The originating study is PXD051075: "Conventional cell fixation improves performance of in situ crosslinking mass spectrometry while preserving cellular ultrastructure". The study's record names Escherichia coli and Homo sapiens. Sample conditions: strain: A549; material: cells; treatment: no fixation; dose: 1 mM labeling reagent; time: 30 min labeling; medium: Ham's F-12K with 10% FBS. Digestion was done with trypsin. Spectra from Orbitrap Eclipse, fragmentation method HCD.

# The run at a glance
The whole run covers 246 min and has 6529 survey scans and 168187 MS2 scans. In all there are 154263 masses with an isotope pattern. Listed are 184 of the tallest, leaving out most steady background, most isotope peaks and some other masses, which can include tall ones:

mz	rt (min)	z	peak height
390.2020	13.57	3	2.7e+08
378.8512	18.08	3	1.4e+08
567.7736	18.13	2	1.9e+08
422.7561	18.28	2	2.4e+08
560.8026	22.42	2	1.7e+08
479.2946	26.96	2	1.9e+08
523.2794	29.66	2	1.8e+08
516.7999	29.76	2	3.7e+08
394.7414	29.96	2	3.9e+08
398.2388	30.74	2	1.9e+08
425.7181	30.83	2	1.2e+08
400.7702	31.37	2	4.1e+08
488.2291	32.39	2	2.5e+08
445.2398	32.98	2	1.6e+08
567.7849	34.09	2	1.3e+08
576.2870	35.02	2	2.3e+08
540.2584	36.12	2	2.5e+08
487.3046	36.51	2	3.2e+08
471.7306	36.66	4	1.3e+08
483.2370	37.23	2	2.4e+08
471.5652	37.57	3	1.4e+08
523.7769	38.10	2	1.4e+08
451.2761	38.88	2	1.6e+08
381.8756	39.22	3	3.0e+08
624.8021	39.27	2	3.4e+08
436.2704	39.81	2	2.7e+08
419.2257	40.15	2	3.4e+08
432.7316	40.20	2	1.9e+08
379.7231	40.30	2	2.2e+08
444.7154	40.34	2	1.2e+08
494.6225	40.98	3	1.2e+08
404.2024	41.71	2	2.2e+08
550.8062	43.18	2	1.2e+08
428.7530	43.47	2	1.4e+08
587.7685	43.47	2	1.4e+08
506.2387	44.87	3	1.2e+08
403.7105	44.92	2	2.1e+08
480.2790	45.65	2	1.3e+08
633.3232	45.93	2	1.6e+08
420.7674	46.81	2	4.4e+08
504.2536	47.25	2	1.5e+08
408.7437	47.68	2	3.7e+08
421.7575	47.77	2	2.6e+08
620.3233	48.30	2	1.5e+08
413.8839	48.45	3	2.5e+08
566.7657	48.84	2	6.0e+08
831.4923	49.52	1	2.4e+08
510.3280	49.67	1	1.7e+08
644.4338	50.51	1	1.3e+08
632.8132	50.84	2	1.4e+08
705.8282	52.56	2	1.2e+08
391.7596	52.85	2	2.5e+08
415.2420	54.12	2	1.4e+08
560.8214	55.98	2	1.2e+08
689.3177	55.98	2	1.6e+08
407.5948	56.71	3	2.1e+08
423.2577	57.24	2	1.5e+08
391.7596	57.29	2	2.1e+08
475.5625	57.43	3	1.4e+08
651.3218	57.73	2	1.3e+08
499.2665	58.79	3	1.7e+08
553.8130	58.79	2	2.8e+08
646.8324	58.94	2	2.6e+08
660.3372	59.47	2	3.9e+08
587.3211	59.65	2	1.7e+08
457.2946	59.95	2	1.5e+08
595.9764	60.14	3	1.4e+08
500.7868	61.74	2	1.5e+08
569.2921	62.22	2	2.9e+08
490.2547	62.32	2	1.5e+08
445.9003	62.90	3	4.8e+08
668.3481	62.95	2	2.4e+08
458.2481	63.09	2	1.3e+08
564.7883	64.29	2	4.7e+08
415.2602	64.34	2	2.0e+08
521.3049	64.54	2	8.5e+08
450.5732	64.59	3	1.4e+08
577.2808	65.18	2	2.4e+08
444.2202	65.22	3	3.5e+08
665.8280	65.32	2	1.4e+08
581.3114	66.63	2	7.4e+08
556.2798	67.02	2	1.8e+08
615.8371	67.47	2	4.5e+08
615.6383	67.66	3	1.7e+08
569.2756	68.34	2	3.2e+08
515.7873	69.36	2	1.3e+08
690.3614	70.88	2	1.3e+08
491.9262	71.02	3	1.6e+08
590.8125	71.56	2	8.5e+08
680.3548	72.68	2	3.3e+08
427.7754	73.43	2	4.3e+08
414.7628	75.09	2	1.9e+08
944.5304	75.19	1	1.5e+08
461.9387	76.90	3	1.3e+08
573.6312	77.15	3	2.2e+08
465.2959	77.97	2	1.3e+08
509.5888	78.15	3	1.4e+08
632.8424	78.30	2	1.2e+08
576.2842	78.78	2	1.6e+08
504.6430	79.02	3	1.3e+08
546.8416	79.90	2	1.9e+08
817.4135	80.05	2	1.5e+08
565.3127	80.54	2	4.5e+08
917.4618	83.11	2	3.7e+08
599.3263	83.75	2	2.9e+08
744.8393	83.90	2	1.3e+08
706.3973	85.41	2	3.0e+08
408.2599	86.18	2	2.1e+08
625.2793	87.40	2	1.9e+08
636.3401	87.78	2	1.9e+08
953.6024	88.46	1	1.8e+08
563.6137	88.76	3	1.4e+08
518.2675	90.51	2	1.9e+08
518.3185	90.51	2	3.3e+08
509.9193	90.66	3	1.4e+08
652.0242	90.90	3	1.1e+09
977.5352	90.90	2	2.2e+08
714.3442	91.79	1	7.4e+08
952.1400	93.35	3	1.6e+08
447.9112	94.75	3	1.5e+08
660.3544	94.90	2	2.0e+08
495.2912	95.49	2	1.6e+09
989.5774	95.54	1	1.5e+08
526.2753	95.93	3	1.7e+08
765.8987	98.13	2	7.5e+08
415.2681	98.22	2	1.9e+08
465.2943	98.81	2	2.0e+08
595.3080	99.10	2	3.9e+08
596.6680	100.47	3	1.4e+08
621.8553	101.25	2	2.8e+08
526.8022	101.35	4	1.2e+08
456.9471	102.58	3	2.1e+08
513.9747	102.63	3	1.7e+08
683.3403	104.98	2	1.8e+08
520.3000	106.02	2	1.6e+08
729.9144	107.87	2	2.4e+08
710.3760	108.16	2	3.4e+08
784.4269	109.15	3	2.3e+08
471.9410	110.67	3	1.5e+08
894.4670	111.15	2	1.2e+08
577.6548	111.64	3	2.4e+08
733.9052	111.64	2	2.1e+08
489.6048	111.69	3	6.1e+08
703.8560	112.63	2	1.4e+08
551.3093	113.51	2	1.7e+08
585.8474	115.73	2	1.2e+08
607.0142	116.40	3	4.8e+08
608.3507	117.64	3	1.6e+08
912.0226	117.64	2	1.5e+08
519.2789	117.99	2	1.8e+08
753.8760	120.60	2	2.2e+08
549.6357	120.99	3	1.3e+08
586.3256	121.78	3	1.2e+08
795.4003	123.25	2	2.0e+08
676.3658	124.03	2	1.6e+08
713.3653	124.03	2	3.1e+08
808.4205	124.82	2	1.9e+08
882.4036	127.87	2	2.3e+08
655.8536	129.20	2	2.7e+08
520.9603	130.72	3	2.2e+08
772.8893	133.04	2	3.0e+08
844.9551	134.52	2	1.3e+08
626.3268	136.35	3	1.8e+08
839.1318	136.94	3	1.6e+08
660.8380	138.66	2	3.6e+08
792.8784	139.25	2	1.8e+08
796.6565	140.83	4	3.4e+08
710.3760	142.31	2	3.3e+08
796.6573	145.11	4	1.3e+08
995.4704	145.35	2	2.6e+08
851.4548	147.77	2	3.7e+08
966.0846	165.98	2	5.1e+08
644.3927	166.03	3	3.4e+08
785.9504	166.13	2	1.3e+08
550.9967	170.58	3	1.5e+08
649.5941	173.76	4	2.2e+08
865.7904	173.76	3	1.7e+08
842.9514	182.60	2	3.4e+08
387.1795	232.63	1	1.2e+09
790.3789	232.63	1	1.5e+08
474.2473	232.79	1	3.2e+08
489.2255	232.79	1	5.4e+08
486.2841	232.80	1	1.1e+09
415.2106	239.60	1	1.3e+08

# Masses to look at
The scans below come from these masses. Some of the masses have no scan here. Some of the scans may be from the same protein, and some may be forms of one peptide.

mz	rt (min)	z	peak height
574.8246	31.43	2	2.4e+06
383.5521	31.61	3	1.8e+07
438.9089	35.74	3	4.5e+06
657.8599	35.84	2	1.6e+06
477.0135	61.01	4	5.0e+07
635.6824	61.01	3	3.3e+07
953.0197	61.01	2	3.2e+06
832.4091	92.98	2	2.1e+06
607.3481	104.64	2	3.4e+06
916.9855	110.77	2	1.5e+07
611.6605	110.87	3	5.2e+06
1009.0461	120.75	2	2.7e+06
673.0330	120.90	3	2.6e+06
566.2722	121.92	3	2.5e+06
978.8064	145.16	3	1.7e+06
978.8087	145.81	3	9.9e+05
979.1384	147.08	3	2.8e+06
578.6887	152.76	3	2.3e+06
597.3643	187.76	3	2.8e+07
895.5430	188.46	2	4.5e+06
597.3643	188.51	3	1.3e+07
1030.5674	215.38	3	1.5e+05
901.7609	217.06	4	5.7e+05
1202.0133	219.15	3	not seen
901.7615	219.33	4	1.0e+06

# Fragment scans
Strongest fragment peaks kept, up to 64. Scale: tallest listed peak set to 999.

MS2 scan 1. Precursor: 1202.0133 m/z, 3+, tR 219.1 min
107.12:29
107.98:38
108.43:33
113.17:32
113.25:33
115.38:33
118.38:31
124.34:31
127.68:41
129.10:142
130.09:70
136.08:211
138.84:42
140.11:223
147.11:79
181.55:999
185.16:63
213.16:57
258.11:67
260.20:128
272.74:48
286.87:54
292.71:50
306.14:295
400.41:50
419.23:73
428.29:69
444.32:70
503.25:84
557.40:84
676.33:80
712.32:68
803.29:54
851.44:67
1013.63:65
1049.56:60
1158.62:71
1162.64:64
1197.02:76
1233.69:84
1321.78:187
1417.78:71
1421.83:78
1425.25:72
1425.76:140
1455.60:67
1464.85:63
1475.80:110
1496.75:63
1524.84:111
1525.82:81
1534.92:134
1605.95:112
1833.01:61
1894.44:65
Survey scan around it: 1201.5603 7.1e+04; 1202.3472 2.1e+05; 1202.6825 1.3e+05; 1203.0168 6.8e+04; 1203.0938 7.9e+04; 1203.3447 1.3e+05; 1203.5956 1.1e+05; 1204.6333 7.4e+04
Ions assigned: 129.10 (y1-H2O), 130.09 (y1-NH3), 136.08 (imm Y), 147.11 (y1), 260.20 (y2), 306.14 (b3), 419.23 (b4), 444.32 (y4), 557.40 (y5), 676.33 (b6), 1013.63 (y9), 1321.78 (y23^2), 1421.83 (y13), 1425.25 (b25^2), 1425.76 (b25^2 isotope), 1464.85 (y26^2), 1534.92 (y14), 1605.95 (y15)
Best hit: AAYLQETGKPLDETLK(+56.03)K(+56.03)ALTGHLEEVVLALLK
Estimated confidence: very low, 35%
Next best: none of these (medium, 65%)
From: Annexin A1 (ANXA1, P04083), if the peptide is right

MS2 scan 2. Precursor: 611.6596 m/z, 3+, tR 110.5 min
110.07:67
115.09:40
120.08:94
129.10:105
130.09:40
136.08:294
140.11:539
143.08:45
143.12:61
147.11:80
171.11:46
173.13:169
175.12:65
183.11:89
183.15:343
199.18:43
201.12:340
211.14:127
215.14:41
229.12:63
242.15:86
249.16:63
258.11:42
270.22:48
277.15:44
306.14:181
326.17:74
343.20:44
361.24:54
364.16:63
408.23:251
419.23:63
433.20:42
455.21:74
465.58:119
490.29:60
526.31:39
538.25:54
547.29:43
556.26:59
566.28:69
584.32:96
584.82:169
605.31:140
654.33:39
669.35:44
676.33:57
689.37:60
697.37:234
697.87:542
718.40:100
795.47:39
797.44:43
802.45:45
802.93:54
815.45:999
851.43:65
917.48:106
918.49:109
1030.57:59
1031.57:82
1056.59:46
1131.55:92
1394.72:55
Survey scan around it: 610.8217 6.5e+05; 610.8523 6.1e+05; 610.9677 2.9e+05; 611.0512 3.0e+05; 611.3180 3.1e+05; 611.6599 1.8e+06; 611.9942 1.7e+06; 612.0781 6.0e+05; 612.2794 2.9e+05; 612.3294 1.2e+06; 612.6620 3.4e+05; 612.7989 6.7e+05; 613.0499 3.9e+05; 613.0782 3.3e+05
Ions assigned: 115.09 (a2), 129.10 (y1-H2O), 130.09 (y1-NH3), 136.08 (imm Y), 143.08 (b2), 147.11 (y1), 306.14 (b3), 326.17 (int(PLD)), 343.20 (int(TGK(+56.03))), 361.24 (y3), 408.23 (y7^2), 419.23 (b4), 455.21 (int(PLDE)), 490.29 (y4), 547.29 (b5), 556.26 (int(PLDET)), 605.31 (y5), 669.35 (int(PLDETL)), 676.33 (b6), 718.40 (y6), 797.44 (y7-H2O), 815.45 (y7), 1056.59 (y9)
Best hit: AAYLQETGK(+56.03)PLDETLK
Estimated confidence: fairly high, 90%
From: Annexin A1 (ANXA1, P04083)

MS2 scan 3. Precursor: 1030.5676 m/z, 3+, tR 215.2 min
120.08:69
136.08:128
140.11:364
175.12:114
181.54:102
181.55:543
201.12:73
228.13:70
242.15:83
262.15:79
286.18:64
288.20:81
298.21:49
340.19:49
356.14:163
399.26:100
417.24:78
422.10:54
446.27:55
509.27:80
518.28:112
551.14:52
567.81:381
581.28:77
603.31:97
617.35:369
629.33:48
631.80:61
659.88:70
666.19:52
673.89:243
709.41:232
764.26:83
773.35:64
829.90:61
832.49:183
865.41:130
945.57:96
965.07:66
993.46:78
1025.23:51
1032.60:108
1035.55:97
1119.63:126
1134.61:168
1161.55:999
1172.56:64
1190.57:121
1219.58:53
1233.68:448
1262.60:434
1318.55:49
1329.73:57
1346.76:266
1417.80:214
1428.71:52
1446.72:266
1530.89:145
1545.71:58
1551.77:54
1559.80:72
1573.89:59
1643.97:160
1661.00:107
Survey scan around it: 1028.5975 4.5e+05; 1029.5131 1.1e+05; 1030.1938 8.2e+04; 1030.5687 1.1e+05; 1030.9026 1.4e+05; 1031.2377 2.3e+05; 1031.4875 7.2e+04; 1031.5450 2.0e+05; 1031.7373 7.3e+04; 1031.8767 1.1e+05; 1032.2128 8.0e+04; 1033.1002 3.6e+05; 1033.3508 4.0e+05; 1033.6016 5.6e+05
Ions assigned: 120.08 (imm F), 175.12 (y1), 286.18 (int(K(+56.03)T)), 288.20 (y2), 298.21 (int(LK(+56.03))), 399.26 (int(LK(+56.03)T)), 417.24 (y3), 509.27 (b9-H2O^2), 518.28 (b9^2), 567.81 (b10^2), 581.28 (y10^2), 603.31 (y5), 617.35 (b11^2), 631.80 (y11^2), 673.89 (b12^2), 709.41 (b13^2), 865.41 (y7), 965.07 (b17^2), 993.46 (y8), 1035.55 (b9), 1134.61 (b10), 1161.55 (y10), 1233.68 (b11), 1262.60 (y11), 1329.73 (b12-NH3), 1346.76 (b12), 1417.80 (b13), 1428.71 (y12-H2O), 1446.72 (y12), 1530.89 (b14), 1559.80 (y13), 1643.97 (b15)
Best hit: K(+56.03)ALTGHLEEVVLALLK(+56.03)TPAQFDADELR
Estimated confidence: low, 40%
Next best: (+56.03)-KALTGHLEEVVLALLK(+56.03)TPAQFDADELR (very low, 15%); none of these (low, 45%)
From: Annexin A1 (ANXA1, P04083), if the peptide is right

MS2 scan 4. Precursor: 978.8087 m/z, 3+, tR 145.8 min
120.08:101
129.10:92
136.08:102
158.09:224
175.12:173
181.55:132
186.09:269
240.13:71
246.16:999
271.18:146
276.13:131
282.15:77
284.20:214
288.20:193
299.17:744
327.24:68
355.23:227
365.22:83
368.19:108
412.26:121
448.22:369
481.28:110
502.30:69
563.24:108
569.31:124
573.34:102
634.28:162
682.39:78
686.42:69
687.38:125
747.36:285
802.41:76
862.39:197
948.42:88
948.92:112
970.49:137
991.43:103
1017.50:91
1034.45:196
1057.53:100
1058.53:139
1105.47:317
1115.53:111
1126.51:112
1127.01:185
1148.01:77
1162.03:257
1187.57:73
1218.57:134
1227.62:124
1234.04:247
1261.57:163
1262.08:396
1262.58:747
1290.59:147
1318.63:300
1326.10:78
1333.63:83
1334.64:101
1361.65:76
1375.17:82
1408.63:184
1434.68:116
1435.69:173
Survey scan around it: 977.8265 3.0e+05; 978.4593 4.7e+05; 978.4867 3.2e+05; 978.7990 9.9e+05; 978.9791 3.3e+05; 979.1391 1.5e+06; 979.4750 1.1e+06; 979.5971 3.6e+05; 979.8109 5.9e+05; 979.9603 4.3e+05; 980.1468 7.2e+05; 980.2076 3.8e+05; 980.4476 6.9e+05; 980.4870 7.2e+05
Ions assigned: 120.08 (imm F), 158.09 (a2), 175.12 (y1), 186.09 (b2), 246.16 (y2), 271.18 (a3), 282.15 (b3-NH3), 299.17 (b3), 412.26 (b4), 448.22 (y4), 481.28 (b5-H2O), 563.24 (y5), 634.28 (y6), 747.36 (y7), 862.39 (y8), 948.42 (y17^2), 948.92 (y17^2 isotope), 991.43 (y9), 1034.45 (y19^2), 1105.47 (y10), 1126.51 (y20^2), 1127.01 (y20^2 isotope), 1162.03 (y21^2), 1218.57 (y22^2), 1261.57 (y12), 1262.08 (y23^2), 1262.58 (y23^2 isotope), 1318.63 (y24^2), 1375.17 (y25^2), 1408.63 (y13)
Best hit: NALLSLAK(+56.03)GDRSEDFGVNEDLADSDAR
Estimated confidence: fairly high, 90%
From: Annexin A1 (ANXA1, P04083)

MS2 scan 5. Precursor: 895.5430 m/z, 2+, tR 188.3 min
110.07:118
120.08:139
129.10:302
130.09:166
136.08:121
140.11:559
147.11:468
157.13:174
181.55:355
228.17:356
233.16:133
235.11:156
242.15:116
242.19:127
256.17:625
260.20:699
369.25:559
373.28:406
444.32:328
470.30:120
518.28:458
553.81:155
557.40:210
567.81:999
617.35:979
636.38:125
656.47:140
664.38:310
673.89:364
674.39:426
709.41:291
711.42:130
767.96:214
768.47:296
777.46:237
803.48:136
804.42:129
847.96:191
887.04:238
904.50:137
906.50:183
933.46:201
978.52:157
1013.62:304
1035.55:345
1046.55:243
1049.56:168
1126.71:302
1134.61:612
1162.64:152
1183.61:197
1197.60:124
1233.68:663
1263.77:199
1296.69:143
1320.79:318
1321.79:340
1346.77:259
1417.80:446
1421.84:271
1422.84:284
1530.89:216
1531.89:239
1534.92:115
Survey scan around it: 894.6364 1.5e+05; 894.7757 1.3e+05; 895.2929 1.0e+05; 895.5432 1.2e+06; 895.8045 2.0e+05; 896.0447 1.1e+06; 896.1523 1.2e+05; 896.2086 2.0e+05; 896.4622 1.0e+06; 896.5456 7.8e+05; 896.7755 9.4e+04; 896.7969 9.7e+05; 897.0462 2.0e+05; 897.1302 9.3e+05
Ions assigned: 110.07 (imm H), 129.10 (y1-H2O), 130.09 (y1-NH3), 147.11 (y1), 157.13 (a1), 228.17 (a2), 242.19 (y2-H2O), 256.17 (b2), 260.20 (y2), 369.25 (b3), 373.28 (y3), 444.32 (y4), 470.30 (b4), 518.28 (b9^2), 557.40 (y5), 567.81 (b10^2), 617.35 (b11^2), 636.38 (a6), 656.47 (y6), 664.38 (b6), 673.89 (b12^2), 674.39 (b12^2 isotope), 709.41 (b13^2), 711.42 (y13^2), 767.96 (y14^2), 768.47 (y14^2 isotope), 777.46 (b7), 803.48 (y15^2), 906.50 (b8), 1013.62 (y9), 1035.55 (b9), 1126.71 (y10), 1134.61 (b10), 1233.68 (b11), 1263.77 (y11), 1320.79 (y12), 1321.79 (y12 isotope), 1346.77 (b12), 1417.80 (b13), 1421.84 (y13), 1422.84 (y13 isotope), 1530.89 (b14), 1531.89 (b14 isotope), 1534.92 (y14)
Best hit: (+56.03)-KALTGHLEEVVLALLK
Estimated confidence: low, 60%
Next best: K(+56.03)ALTGHLEEVVLALLK (very low, 15%); none of these (very low, 25%)
From: Annexin A1 (ANXA1, P04083), if the peptide is right

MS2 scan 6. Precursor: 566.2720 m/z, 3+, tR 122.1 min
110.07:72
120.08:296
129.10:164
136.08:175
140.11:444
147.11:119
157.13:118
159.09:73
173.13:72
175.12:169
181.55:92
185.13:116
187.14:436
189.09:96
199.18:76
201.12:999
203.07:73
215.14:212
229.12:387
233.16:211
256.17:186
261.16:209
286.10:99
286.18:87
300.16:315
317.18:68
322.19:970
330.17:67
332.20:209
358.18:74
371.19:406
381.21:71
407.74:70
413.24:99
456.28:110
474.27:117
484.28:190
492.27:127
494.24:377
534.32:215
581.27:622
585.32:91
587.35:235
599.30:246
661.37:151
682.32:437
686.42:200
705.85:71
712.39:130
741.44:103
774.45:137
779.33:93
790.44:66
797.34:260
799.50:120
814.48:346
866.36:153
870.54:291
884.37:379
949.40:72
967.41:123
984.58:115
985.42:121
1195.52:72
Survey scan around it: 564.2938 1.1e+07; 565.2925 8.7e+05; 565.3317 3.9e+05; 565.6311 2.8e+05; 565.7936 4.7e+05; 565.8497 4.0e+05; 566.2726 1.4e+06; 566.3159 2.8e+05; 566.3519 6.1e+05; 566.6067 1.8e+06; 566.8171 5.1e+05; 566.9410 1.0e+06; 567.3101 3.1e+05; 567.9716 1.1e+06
Ions assigned: 120.08 (imm F), 157.13 (int(LA-CO)), 175.12 (y1), 185.13 (int(LA)), 187.14 (int(IT-CO)), 189.09 (int(TS)), 201.12 (a2), 203.07 (int(SD)), 215.14 (int(IT)), 229.12 (b2), 256.17 (int(AK(+56.03))), 300.16 (b3), 322.19 (y2), 330.17 (int(DIT)), 371.19 (int(AK(+56.03)D)), 413.24 (int(K(+56.03)DI)), 456.28 (a4), 484.28 (b4), 494.24 (y4), 581.27 (y5), 599.30 (b5), 682.32 (y6), 712.39 (b6), 779.33 (y7-H2O), 797.34 (y7), 866.36 (y8-H2O), 884.37 (y8), 967.41 (y9-H2O), 985.42 (y9), 1195.52 (y11-H2O)
Best hit: DLAK(+56.03)DITSDTSGDFR
Estimated confidence: fairly high, 90%
From: Annexin A1 (ANXA1, P04083)

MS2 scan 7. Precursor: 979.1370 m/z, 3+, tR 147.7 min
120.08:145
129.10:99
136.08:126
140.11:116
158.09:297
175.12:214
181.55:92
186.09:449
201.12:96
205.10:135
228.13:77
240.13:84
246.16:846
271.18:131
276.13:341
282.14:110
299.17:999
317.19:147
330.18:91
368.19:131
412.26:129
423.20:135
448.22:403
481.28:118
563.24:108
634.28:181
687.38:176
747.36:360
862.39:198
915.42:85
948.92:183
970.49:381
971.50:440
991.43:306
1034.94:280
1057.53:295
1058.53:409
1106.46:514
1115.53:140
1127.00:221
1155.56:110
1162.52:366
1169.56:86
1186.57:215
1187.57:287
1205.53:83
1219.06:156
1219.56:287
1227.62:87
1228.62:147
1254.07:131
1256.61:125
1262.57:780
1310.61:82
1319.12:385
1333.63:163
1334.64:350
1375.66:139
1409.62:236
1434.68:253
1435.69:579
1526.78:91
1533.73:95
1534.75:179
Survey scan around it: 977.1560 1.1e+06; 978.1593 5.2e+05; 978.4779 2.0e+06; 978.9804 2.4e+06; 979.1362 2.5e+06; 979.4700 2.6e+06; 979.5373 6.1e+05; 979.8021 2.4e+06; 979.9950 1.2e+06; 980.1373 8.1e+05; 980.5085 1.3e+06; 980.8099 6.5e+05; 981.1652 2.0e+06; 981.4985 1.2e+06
Ions assigned: 120.08 (imm F), 158.09 (a2), 175.12 (y1), 186.09 (b2), 201.12 (int(LS)), 205.10 (int(FG)), 246.16 (y2), 271.18 (a3), 282.14 (b3-NH3), 299.17 (b3), 412.26 (b4), 448.22 (y4), 481.28 (b5-H2O), 563.24 (y5), 634.28 (y6), 747.36 (y7), 862.39 (y8), 991.43 (y9), 1127.00 (y20^2), 1162.52 (y21^2), 1219.06 (y22^2), 1219.56 (y22^2 isotope), 1254.07 (y23-NH3^2), 1262.57 (y23^2), 1310.61 (y24-NH3^2), 1319.12 (y24^2), 1375.66 (y25^2)
Best hit: NALLSLAK(+57.02)GDRSEDFGVNEDLADSDAR
Estimated confidence: low, 45%
Next best: NALLSLAKGDRSED(+57.02)FGVNEDLADSDAR (very low, 10%); NALLSLAKGD(+57.02)RSEDFGVNEDLADSDAR (very low, 10%); NALLSLAKGDRSE(+57.02)DFGVNEDLADSDAR (very low, 5%); none of these (very low, 30%)
From: Annexin A1 (ANXA1, P04083), if the peptide is right

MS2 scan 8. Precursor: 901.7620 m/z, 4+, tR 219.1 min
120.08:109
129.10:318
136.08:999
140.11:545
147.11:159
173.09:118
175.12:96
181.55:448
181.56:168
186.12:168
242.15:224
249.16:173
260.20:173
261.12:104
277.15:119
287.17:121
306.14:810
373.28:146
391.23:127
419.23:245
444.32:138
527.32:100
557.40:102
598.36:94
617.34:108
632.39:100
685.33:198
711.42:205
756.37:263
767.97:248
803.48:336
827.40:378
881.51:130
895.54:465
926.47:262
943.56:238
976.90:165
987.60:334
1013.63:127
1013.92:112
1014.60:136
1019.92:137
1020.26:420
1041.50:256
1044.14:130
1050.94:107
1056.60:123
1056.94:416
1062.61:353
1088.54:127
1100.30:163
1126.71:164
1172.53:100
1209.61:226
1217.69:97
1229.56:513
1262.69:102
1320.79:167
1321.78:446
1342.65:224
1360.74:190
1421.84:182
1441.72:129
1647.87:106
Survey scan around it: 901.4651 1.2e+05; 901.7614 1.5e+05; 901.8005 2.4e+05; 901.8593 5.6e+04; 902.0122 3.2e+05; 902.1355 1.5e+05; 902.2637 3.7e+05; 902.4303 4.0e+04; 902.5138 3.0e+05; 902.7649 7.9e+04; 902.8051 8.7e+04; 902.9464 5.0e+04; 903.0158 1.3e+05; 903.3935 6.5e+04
Compared with scan 2, the neutral mass is about 1771.06 Da heavier. Recurring here: that scan's b3, b4 and y1.
Ions assigned: 129.10 (y1-H2O), 136.08 (imm Y), 147.11 (y1), 186.12 (int(GK)), 242.15 (int(LQ)), 249.16 (int(YL-CO)), 260.20 (y2), 277.15 (int(YL)), 287.17 (int(TGK)), 306.14 (b3), 373.28 (y3), 391.23 (a4), 419.23 (b4), 444.32 (y4), 557.40 (y5), 632.39 (y11^2), 711.42 (y13^2), 767.97 (y14^2), 803.48 (y15^2), 881.51 (y23^3), 895.54 (y16^2), 976.90 (y26^3), 987.60 (y17^2), 1013.63 (y9), 1019.92 (y27^3), 1020.26 (y27^3 isotope), 1044.14 (y18^2), 1062.61 (y28^3), 1100.30 (y29^3), 1126.71 (y10), 1320.79 (y12), 1321.78 (y23^2), 1360.74 (b24^2), 1421.84 (y13)
Best hit: AAYLQETGKPLDETLK(+56.03)K(+56.03)ALTGHLEEVVLALLK
Estimated confidence: fairly high, 90%
From: Annexin A1 (ANXA1, P04083)

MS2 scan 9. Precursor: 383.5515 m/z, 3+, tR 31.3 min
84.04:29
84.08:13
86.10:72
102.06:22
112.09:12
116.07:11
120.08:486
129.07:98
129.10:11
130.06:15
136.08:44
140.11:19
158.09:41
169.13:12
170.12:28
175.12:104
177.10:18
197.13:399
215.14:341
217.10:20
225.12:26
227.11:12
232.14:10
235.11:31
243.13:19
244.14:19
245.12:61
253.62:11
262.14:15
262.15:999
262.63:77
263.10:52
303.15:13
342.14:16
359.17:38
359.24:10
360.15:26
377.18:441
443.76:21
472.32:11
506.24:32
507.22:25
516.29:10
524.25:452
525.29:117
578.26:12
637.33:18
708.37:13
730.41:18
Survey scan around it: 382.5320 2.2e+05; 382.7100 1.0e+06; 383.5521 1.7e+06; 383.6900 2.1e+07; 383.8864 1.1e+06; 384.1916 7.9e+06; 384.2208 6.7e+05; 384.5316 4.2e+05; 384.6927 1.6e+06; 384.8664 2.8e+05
Ions assigned: 84.04 (imm E-H2O), 86.10 (imm L/I), 102.06 (imm E), 112.09 (imm R-NH3), 136.08 (imm Y), 158.09 (y1-NH3), 175.12 (y1), 244.14 (y5^3), 359.24 (y2), 443.76 (y6^2), 472.32 (y3), 516.29 (y7-H2O^2), 525.29 (y7^2), 730.41 (y5)
Best hit: VYREELK(+56.03)R
Estimated confidence: low, 40%
Next best: none of these (low, 60%)
From: Annexin A1 (ANXA1, P04083), if the peptide is right

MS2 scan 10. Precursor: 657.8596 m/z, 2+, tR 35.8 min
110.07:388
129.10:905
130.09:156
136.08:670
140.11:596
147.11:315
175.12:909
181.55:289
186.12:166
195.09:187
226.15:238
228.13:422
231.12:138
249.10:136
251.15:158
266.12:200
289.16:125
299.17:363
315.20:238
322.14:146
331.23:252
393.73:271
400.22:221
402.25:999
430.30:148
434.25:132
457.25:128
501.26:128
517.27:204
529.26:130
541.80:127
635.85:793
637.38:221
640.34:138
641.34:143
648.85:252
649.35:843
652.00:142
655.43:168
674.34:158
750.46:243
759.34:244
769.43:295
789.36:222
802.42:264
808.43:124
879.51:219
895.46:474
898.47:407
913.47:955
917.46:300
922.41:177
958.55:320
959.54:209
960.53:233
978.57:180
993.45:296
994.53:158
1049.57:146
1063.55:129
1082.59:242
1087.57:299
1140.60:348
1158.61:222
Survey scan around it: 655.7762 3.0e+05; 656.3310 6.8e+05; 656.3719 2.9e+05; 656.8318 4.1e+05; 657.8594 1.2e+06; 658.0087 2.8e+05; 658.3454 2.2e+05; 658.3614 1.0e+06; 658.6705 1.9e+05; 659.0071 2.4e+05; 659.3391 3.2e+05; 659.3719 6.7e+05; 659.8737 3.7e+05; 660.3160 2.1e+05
Ions assigned: 175.12 (y1), 289.16 (y2), 393.73 (y6^2), 400.22 (b3), 402.25 (y3), 517.27 (y4), 529.26 (b4), 541.80 (y8-NH3^2), 648.85 (prec-H2O^2), 649.35 (prec-NH3^2), 769.43 (y6-NH3), 895.46 (b7-H2O), 898.47 (y7-NH3), 913.47 (b7), 1082.59 (y8-NH3), 1140.60 (b9)
Best hit: TNK(+56.03)EIRDINR
Estimated confidence: fairly high, 90%
From: Annexin A1 (ANXA1, P04083)

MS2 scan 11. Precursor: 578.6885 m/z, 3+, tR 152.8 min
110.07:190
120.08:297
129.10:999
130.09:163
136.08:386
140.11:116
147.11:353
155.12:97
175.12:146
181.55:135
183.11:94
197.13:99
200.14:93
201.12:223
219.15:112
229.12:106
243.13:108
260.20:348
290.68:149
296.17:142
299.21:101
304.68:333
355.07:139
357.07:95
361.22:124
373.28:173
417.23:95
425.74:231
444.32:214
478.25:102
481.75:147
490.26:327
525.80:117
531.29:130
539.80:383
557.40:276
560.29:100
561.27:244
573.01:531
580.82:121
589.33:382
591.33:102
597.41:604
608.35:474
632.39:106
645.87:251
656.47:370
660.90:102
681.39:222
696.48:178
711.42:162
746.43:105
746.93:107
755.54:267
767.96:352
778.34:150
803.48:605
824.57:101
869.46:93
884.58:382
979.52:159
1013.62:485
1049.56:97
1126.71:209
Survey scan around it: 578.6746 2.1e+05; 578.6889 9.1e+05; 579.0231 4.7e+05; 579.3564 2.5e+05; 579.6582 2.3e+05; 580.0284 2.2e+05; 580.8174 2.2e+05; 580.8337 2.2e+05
Against scan 8, this peptide measures about 1869.98 Da lighter. Shared peaks include scan 8's y4, y5, y9, y10, y11^2, y13^2, y14^2 and y15^2. Shifted by that mass, divided by the ion's charge: scan 8's b24^2 to 425.74 (b8^2 here).
Ions assigned: 110.07 (imm H), 129.10 (y1-H2O), 130.09 (y1-NH3), 147.11 (y1), 183.11 (b2-NH3), 200.14 (b2), 201.12 (int(EV-CO)), 229.12 (int(EV)), 243.13 (int(LE)), 260.20 (y2), 296.17 (b6-NH3^2), 304.68 (b6^2), 361.22 (b7^2), 373.28 (y3), 417.23 (b8-NH3^2), 425.74 (b8^2), 444.32 (y4), 481.75 (b9-NH3^2), 490.26 (b9^2), 531.29 (b10-NH3^2), 539.80 (b10^2), 557.40 (y5), 573.01 (prec-NH3^3), 580.82 (b11-NH3^2), 589.33 (b11^2), 591.33 (b6-NH3), 608.35 (b6), 632.39 (y11^2), 645.87 (b12^2), 656.47 (y6), 660.90 (y12^2), 681.39 (b13^2), 711.42 (y13^2), 755.54 (y7), 767.96 (y14^2), 803.48 (y15^2), 884.58 (y8), 979.52 (b9), 1013.62 (y9), 1126.71 (y10)
Best hit: KALTGHLEEVVLALLK
Estimated confidence: high, 99%
From: Annexin A1 (ANXA1, P04083)

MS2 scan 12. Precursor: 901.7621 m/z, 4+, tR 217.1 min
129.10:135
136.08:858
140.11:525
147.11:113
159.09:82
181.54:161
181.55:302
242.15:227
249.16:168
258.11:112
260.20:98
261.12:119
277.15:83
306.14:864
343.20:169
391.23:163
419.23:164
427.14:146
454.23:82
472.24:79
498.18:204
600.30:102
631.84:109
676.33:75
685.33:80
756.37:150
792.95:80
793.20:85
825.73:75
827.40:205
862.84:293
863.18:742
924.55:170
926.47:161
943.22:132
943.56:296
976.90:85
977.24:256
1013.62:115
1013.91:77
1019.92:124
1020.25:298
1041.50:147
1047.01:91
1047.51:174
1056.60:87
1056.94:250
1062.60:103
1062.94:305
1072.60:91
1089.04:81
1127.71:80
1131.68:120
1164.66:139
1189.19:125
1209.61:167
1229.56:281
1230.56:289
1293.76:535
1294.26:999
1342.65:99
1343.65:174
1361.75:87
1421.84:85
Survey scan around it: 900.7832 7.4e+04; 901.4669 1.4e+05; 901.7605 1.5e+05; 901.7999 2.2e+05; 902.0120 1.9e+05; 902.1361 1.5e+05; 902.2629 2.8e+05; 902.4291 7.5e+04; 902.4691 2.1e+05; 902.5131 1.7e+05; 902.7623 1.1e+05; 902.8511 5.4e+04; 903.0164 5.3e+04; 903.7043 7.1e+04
Ions assigned: 129.10 (y1-H2O), 136.08 (imm Y), 147.11 (y1), 260.20 (y2), 306.14 (b3), 343.20 (int(TGK(+56.03))), 391.23 (a4), 419.23 (b4), 472.24 (int(LQET)), 676.33 (b6), 862.84 (y23^3), 863.18 (y23^3 isotope), 943.22 (y25^3), 943.56 (y25^3 isotope), 976.90 (y26^3), 977.24 (y26^3 isotope), 1013.62 (y9), 1019.92 (y27^3), 1020.25 (y27^3 isotope), 1062.60 (y28^3), 1062.94 (y28^3 isotope), 1293.76 (y23^2), 1294.26 (y23^2 isotope), 1421.84 (y13)
Best hit: AAYLQETGK(+56.03)PLDETLK(+56.03)KALTGHLEEVVLALLK
Estimated confidence: very low, 20%
Next best: AAYLQETGK(+56.03)PLDETLKK(+56.03)ALTGHLEEVVLALLK (very low, 15%); none of these (medium, 65%)
From: Annexin A1 (ANXA1, P04083), if the peptide is right

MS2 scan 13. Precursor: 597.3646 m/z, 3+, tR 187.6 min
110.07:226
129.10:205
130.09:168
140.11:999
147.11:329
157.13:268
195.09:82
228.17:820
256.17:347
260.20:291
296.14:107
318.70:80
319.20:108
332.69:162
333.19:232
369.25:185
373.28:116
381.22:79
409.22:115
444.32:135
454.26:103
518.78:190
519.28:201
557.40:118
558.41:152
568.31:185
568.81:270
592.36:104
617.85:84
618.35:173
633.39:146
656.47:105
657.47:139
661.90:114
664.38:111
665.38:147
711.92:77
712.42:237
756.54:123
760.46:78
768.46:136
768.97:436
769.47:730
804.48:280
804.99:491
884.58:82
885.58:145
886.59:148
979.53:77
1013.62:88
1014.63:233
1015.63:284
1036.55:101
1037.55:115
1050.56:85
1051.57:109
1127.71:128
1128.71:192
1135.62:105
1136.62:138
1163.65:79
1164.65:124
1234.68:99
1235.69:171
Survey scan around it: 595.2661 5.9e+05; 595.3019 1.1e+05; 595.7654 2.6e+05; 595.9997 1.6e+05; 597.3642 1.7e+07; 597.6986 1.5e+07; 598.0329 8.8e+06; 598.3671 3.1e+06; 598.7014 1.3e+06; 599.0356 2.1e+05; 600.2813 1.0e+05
Compared with scan 11, this peptide measures about 56.03 Da heavier. The peaks in common include that scan's y1, y2, y3, y4, y5, y6, y8 and y9. Shifted by that mass, divided by the ion's charge: that scan's b2 to 256.17, b6 to 664.38, b6^2 to 332.69.
Ions assigned: 110.07 (imm H), 129.10 (y1-H2O), 130.09 (y1-NH3), 147.11 (y1), 157.13 (a1), 228.17 (a2), 256.17 (b2), 260.20 (y2), 296.14 (int(TGH)), 332.69 (b6^2), 369.25 (b3), 373.28 (y3), 409.22 (int(LTGH)), 444.32 (y4), 557.40 (y5), 656.47 (y6), 664.38 (b6), 665.38 (b12-NH3^2), 884.58 (y8), 1013.62 (y9)
Best hit: K(+56.03)ALTGHLEEVVLALLK
Estimated confidence: fairly high, 85%
Next best: none of these (very low, 15%)
From: Annexin A1 (ANXA1, P04083)

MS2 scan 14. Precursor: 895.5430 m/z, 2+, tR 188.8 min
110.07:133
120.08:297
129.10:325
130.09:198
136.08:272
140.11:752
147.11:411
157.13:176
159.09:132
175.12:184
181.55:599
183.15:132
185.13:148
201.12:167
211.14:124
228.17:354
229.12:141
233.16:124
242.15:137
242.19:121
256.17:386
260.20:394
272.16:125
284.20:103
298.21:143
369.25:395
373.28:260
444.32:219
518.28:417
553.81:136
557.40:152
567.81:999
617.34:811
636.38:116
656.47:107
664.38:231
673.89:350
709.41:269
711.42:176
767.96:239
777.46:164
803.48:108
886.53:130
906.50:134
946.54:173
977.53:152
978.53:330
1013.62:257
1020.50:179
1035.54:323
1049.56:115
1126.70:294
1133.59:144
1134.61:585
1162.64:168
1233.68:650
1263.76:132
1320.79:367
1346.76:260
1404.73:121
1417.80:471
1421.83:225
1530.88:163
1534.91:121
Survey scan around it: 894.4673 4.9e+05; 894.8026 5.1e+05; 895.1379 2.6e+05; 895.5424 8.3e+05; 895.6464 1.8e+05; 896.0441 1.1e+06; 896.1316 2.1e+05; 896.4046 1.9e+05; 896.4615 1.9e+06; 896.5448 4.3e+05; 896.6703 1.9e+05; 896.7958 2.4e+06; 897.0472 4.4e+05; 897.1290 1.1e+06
Same neutral mass as scan 13, in a different charge state. A modification may sit on another residue here, which would move the fragments between the two sites. Recurring here: that scan's b6, y1, y2, y3, y4, y5, y6 and y9.
Ions assigned: 110.07 (imm H), 129.10 (y1-H2O), 130.09 (y1-NH3), 147.11 (y1), 157.13 (a1), 185.13 (b1), 201.12 (int(EV-CO)), 228.17 (a2), 229.12 (int(EV)), 242.19 (y2-H2O), 256.17 (b2), 260.20 (y2), 272.16 (int(LTG)), 284.20 (int(VLA)), 298.21 (int(LAL)), 369.25 (b3), 373.28 (y3), 444.32 (y4), 518.28 (b9^2), 557.40 (y5), 567.81 (b10^2), 617.34 (b11^2), 636.38 (a6), 656.47 (y6), 664.38 (b6), 673.89 (b12^2), 709.41 (b13^2), 711.42 (y13^2), 767.96 (y14^2), 777.46 (b7), 803.48 (y15^2), 886.53 (prec-H2O^2), 906.50 (b8), 1013.62 (y9), 1035.54 (b9), 1126.70 (y10), 1134.61 (b10), 1233.68 (b11), 1263.76 (y11), 1320.79 (y12), 1346.76 (b12), 1417.80 (b13), 1421.83 (y13), 1530.88 (b14), 1534.91 (y14)
Best hit: (+56.03)-KALTGHLEEVVLALLK
Estimated confidence: fairly high, 85%
Next best: K(+56.03)ALTGHLEEVVLALLK (very low, 5%)
From: Annexin A1 (ANXA1, P04083)

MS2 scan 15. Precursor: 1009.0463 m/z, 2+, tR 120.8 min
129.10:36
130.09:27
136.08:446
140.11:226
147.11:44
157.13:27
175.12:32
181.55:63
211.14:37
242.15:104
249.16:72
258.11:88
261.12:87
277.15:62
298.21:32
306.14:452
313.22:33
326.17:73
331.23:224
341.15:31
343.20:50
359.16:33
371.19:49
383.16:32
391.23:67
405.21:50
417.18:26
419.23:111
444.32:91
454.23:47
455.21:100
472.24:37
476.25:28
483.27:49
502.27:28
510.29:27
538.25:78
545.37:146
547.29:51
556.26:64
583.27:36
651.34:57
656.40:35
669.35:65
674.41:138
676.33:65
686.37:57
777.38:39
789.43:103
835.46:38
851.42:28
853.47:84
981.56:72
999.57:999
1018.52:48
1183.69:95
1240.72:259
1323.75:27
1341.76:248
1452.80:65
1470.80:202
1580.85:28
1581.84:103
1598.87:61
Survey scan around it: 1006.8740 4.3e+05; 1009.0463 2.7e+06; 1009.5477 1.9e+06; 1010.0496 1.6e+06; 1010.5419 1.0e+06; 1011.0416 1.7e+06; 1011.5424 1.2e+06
Relative to scan 2, this peptide measures about 184.12 Da heavier. Shared peaks include scan 2's b3, b4, b5, b6 and y1. Shifted by that mass: scan 2's y3 to 545.37 (y4 here), y4 to 674.41 (y5 here), y5 to 789.43 (y6 here), y7 to 999.57 (y8 here), y9 to 1240.72 (y10 here).
Ions assigned: 129.10 (y1-H2O), 130.09 (y1-NH3), 136.08 (imm Y), 147.11 (y1), 211.14 (int(PL)), 242.15 (int(LQ)), 249.16 (int(YL-CO)), 258.11 (int(QE)), 277.15 (int(YL)), 298.21 (int(LK(+56.03))), 306.14 (b3), 313.22 (y2-H2O), 326.17 (int(PLD)), 331.23 (y2), 341.15 (int(QET-H2O)), 343.20 (int(TGK(+56.03))), 359.16 (int(QET)), 371.19 (int(LQE)), 391.23 (a4), 405.21 (int(YLQ)), 419.23 (b4), 444.32 (y3), 455.21 (int(PLDE)), 472.24 (int(LQET)), 476.25 (int(AYLQ)), 510.29 (int(K(+56.03)PLD)), 545.37 (y4), 547.29 (b5), 556.26 (int(PLDET)), 656.40 (y5-H2O), 669.35 (int(PLDETL)), 674.41 (y5), 676.33 (b6), 777.38 (b7), 789.43 (y6), 981.56 (y8-H2O), 999.57 (y8), 1018.52 (b9), 1183.69 (y9), 1240.72 (y10), 1323.75 (y11-H2O), 1341.76 (y11), 1452.80 (y12-H2O), 1470.80 (y12), 1580.85 (y13-H2O), 1581.84 (y13-NH3), 1598.87 (y13)
Best hit: AAYLQETGK(+56.03)PLDETLK(+56.03)K
Estimated confidence: fairly high, 90%
From: Annexin A1 (ANXA1, P04083)

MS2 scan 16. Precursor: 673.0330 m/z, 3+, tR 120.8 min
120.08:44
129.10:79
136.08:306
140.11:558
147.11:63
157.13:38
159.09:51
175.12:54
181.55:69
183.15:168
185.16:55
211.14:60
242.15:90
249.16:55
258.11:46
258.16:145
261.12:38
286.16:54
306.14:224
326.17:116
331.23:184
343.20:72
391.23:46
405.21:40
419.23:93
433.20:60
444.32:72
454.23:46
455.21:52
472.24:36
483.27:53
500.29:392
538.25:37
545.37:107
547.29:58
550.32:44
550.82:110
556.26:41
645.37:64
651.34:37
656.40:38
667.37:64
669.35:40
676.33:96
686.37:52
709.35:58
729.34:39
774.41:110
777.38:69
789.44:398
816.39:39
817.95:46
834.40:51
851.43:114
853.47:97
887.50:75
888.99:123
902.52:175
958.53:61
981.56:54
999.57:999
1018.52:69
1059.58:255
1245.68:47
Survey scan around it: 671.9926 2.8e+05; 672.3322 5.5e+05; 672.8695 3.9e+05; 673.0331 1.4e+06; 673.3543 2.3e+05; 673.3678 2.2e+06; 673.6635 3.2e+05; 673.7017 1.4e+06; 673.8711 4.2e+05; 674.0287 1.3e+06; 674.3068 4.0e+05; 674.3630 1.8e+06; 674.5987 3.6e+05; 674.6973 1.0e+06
Same neutral mass as scan 15, at another charge and at about the same time. The peaks in common include scan 15's b7, b9, y1, y2, y3, y4, y6 and y8.
Ions assigned: 129.10 (y1-H2O), 136.08 (imm Y), 147.11 (y1), 183.15 (int(PL-CO)), 211.14 (int(PL)), 242.15 (int(LQ)), 258.11 (int(QE)), 306.14 (b3), 326.17 (int(PLD)), 331.23 (y2), 343.20 (int(TGK(+56.03))), 391.23 (a4), 405.21 (int(YLQ)), 419.23 (b4), 444.32 (y3), 455.21 (int(PLDE)), 472.24 (int(LQET)), 500.29 (y8^2), 545.37 (y4), 547.29 (b5), 556.26 (int(PLDET)), 656.40 (y5-H2O), 669.35 (int(PLDETL)), 676.33 (b6), 777.38 (b7), 789.44 (y6), 816.39 (b8-H2O), 834.40 (b8), 902.52 (y7), 981.56 (y8-H2O), 999.57 (y8), 1018.52 (b9)
Best hit: AAYLQETGK(+56.03)PLDETLK(+56.03)K
Estimated confidence: fairly high, 90%
From: Annexin A1 (ANXA1, P04083)

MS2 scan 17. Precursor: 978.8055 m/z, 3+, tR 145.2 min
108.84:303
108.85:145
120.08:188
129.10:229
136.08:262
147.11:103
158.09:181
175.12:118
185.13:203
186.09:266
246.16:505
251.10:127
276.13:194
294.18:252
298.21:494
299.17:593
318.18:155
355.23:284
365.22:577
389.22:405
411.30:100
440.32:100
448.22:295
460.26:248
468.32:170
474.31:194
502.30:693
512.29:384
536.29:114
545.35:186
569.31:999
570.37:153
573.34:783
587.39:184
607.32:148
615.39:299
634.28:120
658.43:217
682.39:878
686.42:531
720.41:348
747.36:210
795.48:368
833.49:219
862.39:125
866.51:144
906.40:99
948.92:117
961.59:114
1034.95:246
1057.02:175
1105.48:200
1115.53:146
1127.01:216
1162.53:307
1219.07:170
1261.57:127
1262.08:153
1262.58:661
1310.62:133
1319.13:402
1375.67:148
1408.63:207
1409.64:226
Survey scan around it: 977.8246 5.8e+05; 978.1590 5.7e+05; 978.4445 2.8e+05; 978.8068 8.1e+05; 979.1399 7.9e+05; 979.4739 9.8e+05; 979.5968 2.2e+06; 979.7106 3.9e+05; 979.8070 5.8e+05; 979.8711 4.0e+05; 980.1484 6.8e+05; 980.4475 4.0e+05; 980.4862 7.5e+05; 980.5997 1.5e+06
Ions assigned: 120.08 (imm F), 158.09 (a2), 175.12 (y1), 186.09 (b2), 246.16 (y2), 299.17 (b3), 448.22 (y4), 634.28 (y6), 747.36 (y7), 862.39 (y8), 1105.48 (y10), 1261.57 (y12), 1262.08 (y23^2), 1408.63 (y13), 1409.64 (y13 isotope)
Best hit: NALLSLAK(+56.03)GDRSEDFGVNEDLADSDAR
Estimated confidence: very low, 30%
Next best: none of these (medium, 70%)
From: Annexin A1 (ANXA1, P04083), if the peptide is right

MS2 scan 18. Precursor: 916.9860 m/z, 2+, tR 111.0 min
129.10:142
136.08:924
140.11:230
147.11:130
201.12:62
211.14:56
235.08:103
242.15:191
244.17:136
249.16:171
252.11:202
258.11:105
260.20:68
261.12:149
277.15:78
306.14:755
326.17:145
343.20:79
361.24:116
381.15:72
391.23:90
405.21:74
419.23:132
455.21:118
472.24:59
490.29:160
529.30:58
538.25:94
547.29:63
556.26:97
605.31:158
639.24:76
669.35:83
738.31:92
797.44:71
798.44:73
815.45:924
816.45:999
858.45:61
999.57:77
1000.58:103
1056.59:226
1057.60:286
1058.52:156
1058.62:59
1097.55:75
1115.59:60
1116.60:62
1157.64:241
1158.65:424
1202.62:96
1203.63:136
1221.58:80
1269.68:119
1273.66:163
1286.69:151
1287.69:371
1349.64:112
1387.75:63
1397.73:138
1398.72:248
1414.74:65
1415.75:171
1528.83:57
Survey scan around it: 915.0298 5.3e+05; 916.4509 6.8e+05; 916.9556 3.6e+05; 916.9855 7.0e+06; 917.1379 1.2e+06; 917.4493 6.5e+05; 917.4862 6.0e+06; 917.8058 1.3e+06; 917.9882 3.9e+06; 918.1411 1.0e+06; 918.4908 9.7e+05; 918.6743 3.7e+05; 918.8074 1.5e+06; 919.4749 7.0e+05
The same neutral mass as scan 2, in a different charge state and at about the same time. Shared peaks include that scan's b4, b5, y1, y3, y4, y5, y7 and y9.
Ions assigned: 129.10 (y1-H2O), 136.08 (imm Y), 147.11 (y1), 211.14 (int(PL)), 242.15 (int(LQ)), 249.16 (int(YL-CO)), 258.11 (int(QE)), 260.20 (y2), 277.15 (int(YL)), 306.14 (b3), 326.17 (int(PLD)), 343.20 (int(TGK(+56.03))), 361.24 (y3), 391.23 (a4), 405.21 (int(YLQ)), 419.23 (b4), 455.21 (int(PLDE)), 472.24 (int(LQET)), 490.29 (y4), 547.29 (b5), 556.26 (int(PLDET)), 605.31 (y5), 669.35 (int(PLDETL)), 797.44 (y7-H2O), 798.44 (y7-H2O isotope), 815.45 (y7), 999.57 (y8), 1056.59 (y9), 1057.60 (y9 isotope), 1097.55 (b10-H2O), 1157.64 (y10), 1286.69 (y11), 1397.73 (y12-NH3), 1414.74 (y12)
Best hit: AAYLQETGK(+56.03)PLDETLK
Estimated confidence: fairly high, 90%
From: Annexin A1 (ANXA1, P04083)

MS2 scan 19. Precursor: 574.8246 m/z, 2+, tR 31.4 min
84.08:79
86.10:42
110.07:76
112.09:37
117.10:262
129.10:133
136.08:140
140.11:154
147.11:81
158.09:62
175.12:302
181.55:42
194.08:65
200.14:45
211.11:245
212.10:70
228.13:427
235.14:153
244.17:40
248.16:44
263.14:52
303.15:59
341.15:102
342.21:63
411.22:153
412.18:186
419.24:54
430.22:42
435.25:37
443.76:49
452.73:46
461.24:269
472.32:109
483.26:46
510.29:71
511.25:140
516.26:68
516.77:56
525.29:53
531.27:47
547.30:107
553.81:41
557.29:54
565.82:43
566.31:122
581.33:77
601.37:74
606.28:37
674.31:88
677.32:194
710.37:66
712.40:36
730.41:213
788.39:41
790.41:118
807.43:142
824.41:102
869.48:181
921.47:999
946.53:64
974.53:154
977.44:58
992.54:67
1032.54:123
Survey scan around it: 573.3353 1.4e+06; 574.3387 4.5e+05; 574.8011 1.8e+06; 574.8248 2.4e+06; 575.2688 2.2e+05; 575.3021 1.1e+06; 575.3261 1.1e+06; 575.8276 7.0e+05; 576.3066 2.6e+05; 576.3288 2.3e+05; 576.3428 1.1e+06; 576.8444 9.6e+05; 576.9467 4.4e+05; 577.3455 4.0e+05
Ions assigned: 86.10 (imm L/I), 112.09 (imm R-NH3), 136.08 (imm Y), 158.09 (y1-NH3), 175.12 (y1), 235.14 (a2), 263.14 (b2), 342.21 (y2-NH3), 419.24 (b3), 435.25 (y6-NH3^2), 443.76 (y6^2), 472.32 (y3), 516.77 (y7-NH3^2), 525.29 (y7^2), 565.82 (prec-H2O^2), 566.31 (prec-NH3^2), 601.37 (y4), 677.32 (b5), 712.40 (y5-H2O), 730.41 (y5), 790.41 (b6), 869.48 (y6-NH3), 946.53 (a7), 974.53 (b7), 1032.54 (y7-NH3)
Best hit: VYREELK(+56.03)R
Estimated confidence: fairly high, 90%
From: Annexin A1 (ANXA1, P04083)

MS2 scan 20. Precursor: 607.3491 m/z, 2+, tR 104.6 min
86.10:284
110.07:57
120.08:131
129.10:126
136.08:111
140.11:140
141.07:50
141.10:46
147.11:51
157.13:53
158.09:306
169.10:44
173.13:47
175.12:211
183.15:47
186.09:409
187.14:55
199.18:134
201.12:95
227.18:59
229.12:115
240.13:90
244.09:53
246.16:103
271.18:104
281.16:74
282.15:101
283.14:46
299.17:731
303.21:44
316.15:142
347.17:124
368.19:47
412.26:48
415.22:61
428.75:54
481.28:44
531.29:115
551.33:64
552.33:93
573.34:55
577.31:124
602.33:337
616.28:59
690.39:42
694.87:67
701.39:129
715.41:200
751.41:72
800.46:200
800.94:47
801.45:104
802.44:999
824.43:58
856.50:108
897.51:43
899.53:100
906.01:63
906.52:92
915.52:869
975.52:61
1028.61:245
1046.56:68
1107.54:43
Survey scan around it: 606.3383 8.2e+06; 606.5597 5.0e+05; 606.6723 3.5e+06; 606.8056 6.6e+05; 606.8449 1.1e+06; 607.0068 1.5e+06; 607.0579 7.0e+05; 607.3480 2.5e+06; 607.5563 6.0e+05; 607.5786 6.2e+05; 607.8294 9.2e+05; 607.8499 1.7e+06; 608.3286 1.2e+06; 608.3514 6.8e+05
Compared with scan 4, the neutral mass is about 1720.72 Da lighter. Recurring here: scan 4's b2, b3, b4 and y1.
Ions assigned: 86.10 (imm L/I), 158.09 (a2), 173.13 (int(LS-CO)), 175.12 (y1), 186.09 (b2), 199.18 (int(LL-CO)), 201.12 (int(LS)), 227.18 (int(LL)), 271.18 (a3), 281.16 (b3-H2O), 282.15 (b3-NH3), 299.17 (b3), 347.17 (y3), 412.26 (b4), 481.28 (b5-H2O), 531.29 (y4), 602.33 (y5), 715.41 (y6), 802.44 (y7), 897.51 (y8-H2O), 915.52 (y8), 1028.61 (y9)
Best hit: NALLSLAK(+56.03)GDR
Estimated confidence: fairly high, 90%
From: Annexin A1 (ANXA1, P04083)

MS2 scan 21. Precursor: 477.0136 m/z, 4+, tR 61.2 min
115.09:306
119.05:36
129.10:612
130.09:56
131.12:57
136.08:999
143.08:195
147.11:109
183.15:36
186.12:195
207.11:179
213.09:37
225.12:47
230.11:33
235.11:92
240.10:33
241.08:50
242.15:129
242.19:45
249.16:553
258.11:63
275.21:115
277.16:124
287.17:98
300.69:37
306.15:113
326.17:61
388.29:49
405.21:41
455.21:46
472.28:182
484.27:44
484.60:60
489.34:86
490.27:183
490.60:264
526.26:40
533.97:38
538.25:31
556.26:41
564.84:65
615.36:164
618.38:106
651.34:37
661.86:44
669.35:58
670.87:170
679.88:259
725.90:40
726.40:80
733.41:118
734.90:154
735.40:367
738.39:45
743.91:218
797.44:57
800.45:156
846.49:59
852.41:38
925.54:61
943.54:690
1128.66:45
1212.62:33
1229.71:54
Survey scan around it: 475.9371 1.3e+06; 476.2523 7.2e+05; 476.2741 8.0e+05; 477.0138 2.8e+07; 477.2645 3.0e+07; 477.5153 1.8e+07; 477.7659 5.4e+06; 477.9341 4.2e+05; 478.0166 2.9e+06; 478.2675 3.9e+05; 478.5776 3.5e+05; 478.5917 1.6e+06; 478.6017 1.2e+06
Compared with scan 15, this peptide measures about 112.05 Da lighter. Shared peaks include that scan's b3 and y1. Shifted by that mass: scan 15's y10 to 1128.66, y11 to 1229.71.
Ions assigned: 115.09 (a2), 129.10 (y1-H2O), 130.09 (y1-NH3), 136.08 (imm Y), 143.08 (b2), 147.11 (y1), 186.12 (int(GK)), 207.11 (int(AY-CO)), 230.11 (int(QE-CO)), 235.11 (int(AY)), 240.10 (int(QE-H2O)), 242.15 (int(LQ)), 242.19 (int(LK)), 249.16 (int(YL-CO)), 258.11 (int(QE)), 275.21 (y2), 277.16 (int(YL)), 287.17 (int(TGK)), 300.69 (y5-H2O^2), 306.15 (b3), 326.17 (int(PLD)), 388.29 (y3), 405.21 (int(YLQ)), 455.21 (int(PLDE)), 472.28 (y8^2), 489.34 (y4), 533.97 (y14^3), 556.26 (int(PLDET)), 564.84 (y10^2), 615.36 (y11^2), 618.38 (y5), 669.35 (int(PLDETL)), 670.87 (y12-H2O^2), 679.88 (y12^2), 733.41 (y6), 734.90 (y13-H2O^2), 735.40 (y13-NH3^2), 743.91 (y13^2), 800.45 (y14^2), 846.49 (y7), 925.54 (y8-H2O), 943.54 (y8), 1128.66 (y10), 1229.71 (y11)
Best hit: AAYLQETGKPLDETLKK
Estimated confidence: high, 99%
From: Annexin A1 (ANXA1, P04083)

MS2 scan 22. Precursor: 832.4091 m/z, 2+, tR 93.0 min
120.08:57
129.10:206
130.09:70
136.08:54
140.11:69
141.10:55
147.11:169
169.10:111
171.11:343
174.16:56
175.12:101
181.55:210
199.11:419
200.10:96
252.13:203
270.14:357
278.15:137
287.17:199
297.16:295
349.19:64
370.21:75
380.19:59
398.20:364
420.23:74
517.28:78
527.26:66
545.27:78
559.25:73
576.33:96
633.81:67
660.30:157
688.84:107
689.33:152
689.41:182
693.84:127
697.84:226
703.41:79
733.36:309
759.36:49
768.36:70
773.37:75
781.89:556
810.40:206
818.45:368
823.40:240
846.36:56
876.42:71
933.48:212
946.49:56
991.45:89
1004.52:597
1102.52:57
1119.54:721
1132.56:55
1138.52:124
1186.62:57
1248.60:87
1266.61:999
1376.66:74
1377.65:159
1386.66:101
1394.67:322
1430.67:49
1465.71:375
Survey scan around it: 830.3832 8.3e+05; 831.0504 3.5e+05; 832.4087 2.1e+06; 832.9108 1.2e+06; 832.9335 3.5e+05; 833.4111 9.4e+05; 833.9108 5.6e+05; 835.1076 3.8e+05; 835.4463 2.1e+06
Ions assigned: 120.08 (imm F), 129.10 (y1-H2O), 130.09 (y1-NH3), 141.10 (int(PA-CO)), 147.11 (y1), 169.10 (int(PA)), 171.11 (a2), 199.11 (b2), 200.10 (int(AQ)), 252.13 (b3-H2O), 270.14 (b3), 278.15 (y2), 297.16 (int(PAQ)), 349.19 (y3), 370.21 (a4), 380.19 (b4-H2O), 398.20 (b4), 420.23 (y4), 517.28 (a5), 527.26 (b5-H2O), 545.27 (b5), 559.25 (int(PAQFD)), 576.33 (y5), 633.81 (y11^2), 660.30 (b6), 688.84 (y12-H2O^2), 689.33 (y12-NH3^2), 689.41 (y6), 693.84 (b13^2), 697.84 (y12^2), 733.36 (y13^2), 759.36 (b14^2), 773.37 (y14-NH3^2), 781.89 (y14^2), 818.45 (y7), 823.40 (prec-H2O^2), 846.36 (b8), 933.48 (y8), 1004.52 (y9), 1102.52 (y10-NH3), 1119.54 (y10), 1248.60 (y11-H2O), 1266.61 (y11), 1376.66 (y12-H2O), 1377.65 (y12-NH3), 1386.66 (b13), 1394.67 (y12), 1465.71 (y13)
Best hit: TPAQFDADELRAAMK
Estimated confidence: high, 99%
From: Annexin A1 (ANXA1, P04083)

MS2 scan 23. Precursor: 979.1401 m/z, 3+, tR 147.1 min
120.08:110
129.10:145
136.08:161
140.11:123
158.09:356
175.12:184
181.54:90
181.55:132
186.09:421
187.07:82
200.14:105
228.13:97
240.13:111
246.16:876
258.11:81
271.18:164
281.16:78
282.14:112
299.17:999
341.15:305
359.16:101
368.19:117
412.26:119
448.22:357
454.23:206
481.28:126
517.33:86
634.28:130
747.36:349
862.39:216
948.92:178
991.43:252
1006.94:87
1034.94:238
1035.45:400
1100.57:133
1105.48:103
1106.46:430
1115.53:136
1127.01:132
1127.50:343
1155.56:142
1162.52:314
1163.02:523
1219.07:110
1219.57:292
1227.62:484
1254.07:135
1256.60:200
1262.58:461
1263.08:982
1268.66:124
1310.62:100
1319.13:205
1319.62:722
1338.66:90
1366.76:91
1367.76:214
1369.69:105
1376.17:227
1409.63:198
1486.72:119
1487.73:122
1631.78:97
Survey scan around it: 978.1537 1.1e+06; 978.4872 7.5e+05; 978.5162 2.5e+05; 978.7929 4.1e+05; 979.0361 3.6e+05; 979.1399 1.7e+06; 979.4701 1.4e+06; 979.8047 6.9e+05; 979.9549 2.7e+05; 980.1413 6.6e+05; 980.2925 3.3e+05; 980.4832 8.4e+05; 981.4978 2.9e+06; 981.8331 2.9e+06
Ions assigned: 120.08 (imm F), 158.09 (a2), 175.12 (y1), 186.09 (b2), 187.07 (int(AD)), 246.16 (y2), 271.18 (a3), 281.16 (b3-H2O), 282.14 (b3-NH3), 299.17 (b3), 412.26 (b4), 448.22 (y4), 481.28 (b5-H2O), 634.28 (y6), 747.36 (y7), 862.39 (y8), 991.43 (y9), 1105.48 (y10), 1127.01 (y20^2), 1127.50 (y20^2 isotope), 1162.52 (y21^2), 1163.02 (y21^2 isotope), 1219.07 (y22^2), 1219.57 (y22^2 isotope), 1254.07 (y23-NH3^2), 1262.58 (y23^2), 1263.08 (y23^2 isotope), 1310.62 (y24-NH3^2), 1319.13 (y24^2)
Best hit: NALLSLAK(+57.02)GDRSEDFGVNEDLADSDAR
Estimated confidence: low, 45%
Next best: NALLSLAKGDRSED(+57.02)FGVNEDLADSDAR (very low, 10%); NALLSLAKGD(+57.02)RSEDFGVNEDLADSDAR (very low, 10%); NALLSLAKGDRSE(+57.02)DFGVNEDLADSDAR (very low, 5%); none of these (very low, 30%)
From: Annexin A1 (ANXA1, P04083), if the peptide is right

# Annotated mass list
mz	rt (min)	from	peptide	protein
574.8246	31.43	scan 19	VYREELK(+56.03)R	ANXA1
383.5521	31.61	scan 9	VYREELK(+56.03)R (only a guess)	ANXA1, if the peptide is right
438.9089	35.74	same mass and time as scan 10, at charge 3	TNK(+56.03)EIRDINR	ANXA1
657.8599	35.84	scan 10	TNK(+56.03)EIRDINR	ANXA1
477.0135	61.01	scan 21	AAYLQETGKPLDETLKK	ANXA1
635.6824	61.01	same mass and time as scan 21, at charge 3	AAYLQETGKPLDETLKK	ANXA1
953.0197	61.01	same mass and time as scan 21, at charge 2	AAYLQETGKPLDETLKK	ANXA1
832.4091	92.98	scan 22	TPAQFDADELRAAMK	ANXA1
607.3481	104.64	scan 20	NALLSLAK(+56.03)GDR	ANXA1
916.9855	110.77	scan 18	AAYLQETGK(+56.03)PLDETLK	ANXA1
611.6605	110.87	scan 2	AAYLQETGK(+56.03)PLDETLK	ANXA1
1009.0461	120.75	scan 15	AAYLQETGK(+56.03)PLDETLK(+56.03)K	ANXA1
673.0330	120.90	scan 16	AAYLQETGK(+56.03)PLDETLK(+56.03)K	ANXA1
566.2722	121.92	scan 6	DLAK(+56.03)DITSDTSGDFR	ANXA1
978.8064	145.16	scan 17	NALLSLAK(+56.03)GDRSEDFGVNEDLADSDAR (only a guess)	ANXA1, if the peptide is right
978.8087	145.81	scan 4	NALLSLAK(+56.03)GDRSEDFGVNEDLADSDAR	ANXA1
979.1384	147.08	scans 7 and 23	NALLSLAK(+57.02)GDRSEDFGVNEDLADSDAR (only a guess)	ANXA1, if the peptide is right
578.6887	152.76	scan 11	KALTGHLEEVVLALLK	ANXA1
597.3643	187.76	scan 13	K(+56.03)ALTGHLEEVVLALLK	ANXA1
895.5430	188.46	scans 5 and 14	(+56.03)-KALTGHLEEVVLALLK (site uncertain)	ANXA1
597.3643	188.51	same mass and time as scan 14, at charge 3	(+56.03)-KALTGHLEEVVLALLK (site uncertain)	ANXA1
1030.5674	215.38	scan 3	K(+56.03)ALTGHLEEVVLALLK(+56.03)TPAQFDADELR (only a guess)	ANXA1, if the peptide is right
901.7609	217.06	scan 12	AAYLQETGK(+56.03)PLDETLK(+56.03)KALTGHLEEVVLALLK (only a guess)	ANXA1, if the peptide is right
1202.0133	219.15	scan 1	AAYLQETGKPLDETLK(+56.03)K(+56.03)ALTGHLEEVVLALLK (only a guess)	ANXA1, if the peptide is right
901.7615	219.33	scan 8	AAYLQETGKPLDETLK(+56.03)K(+56.03)ALTGHLEEVVLALLK	ANXA1

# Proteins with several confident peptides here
- Scans 2, 4, 6, 8, 10, 11, 13, 14, 15, 16, 18, 19, 20, 21 and 22: 10 peptides of Annexin A1 (ANXA1, P04083). These scans cover residues 82-128 and 145-204 of its 346 residues. Scans 1, 3, 5, 7, 9, 12, 17 and 23 may belong here too.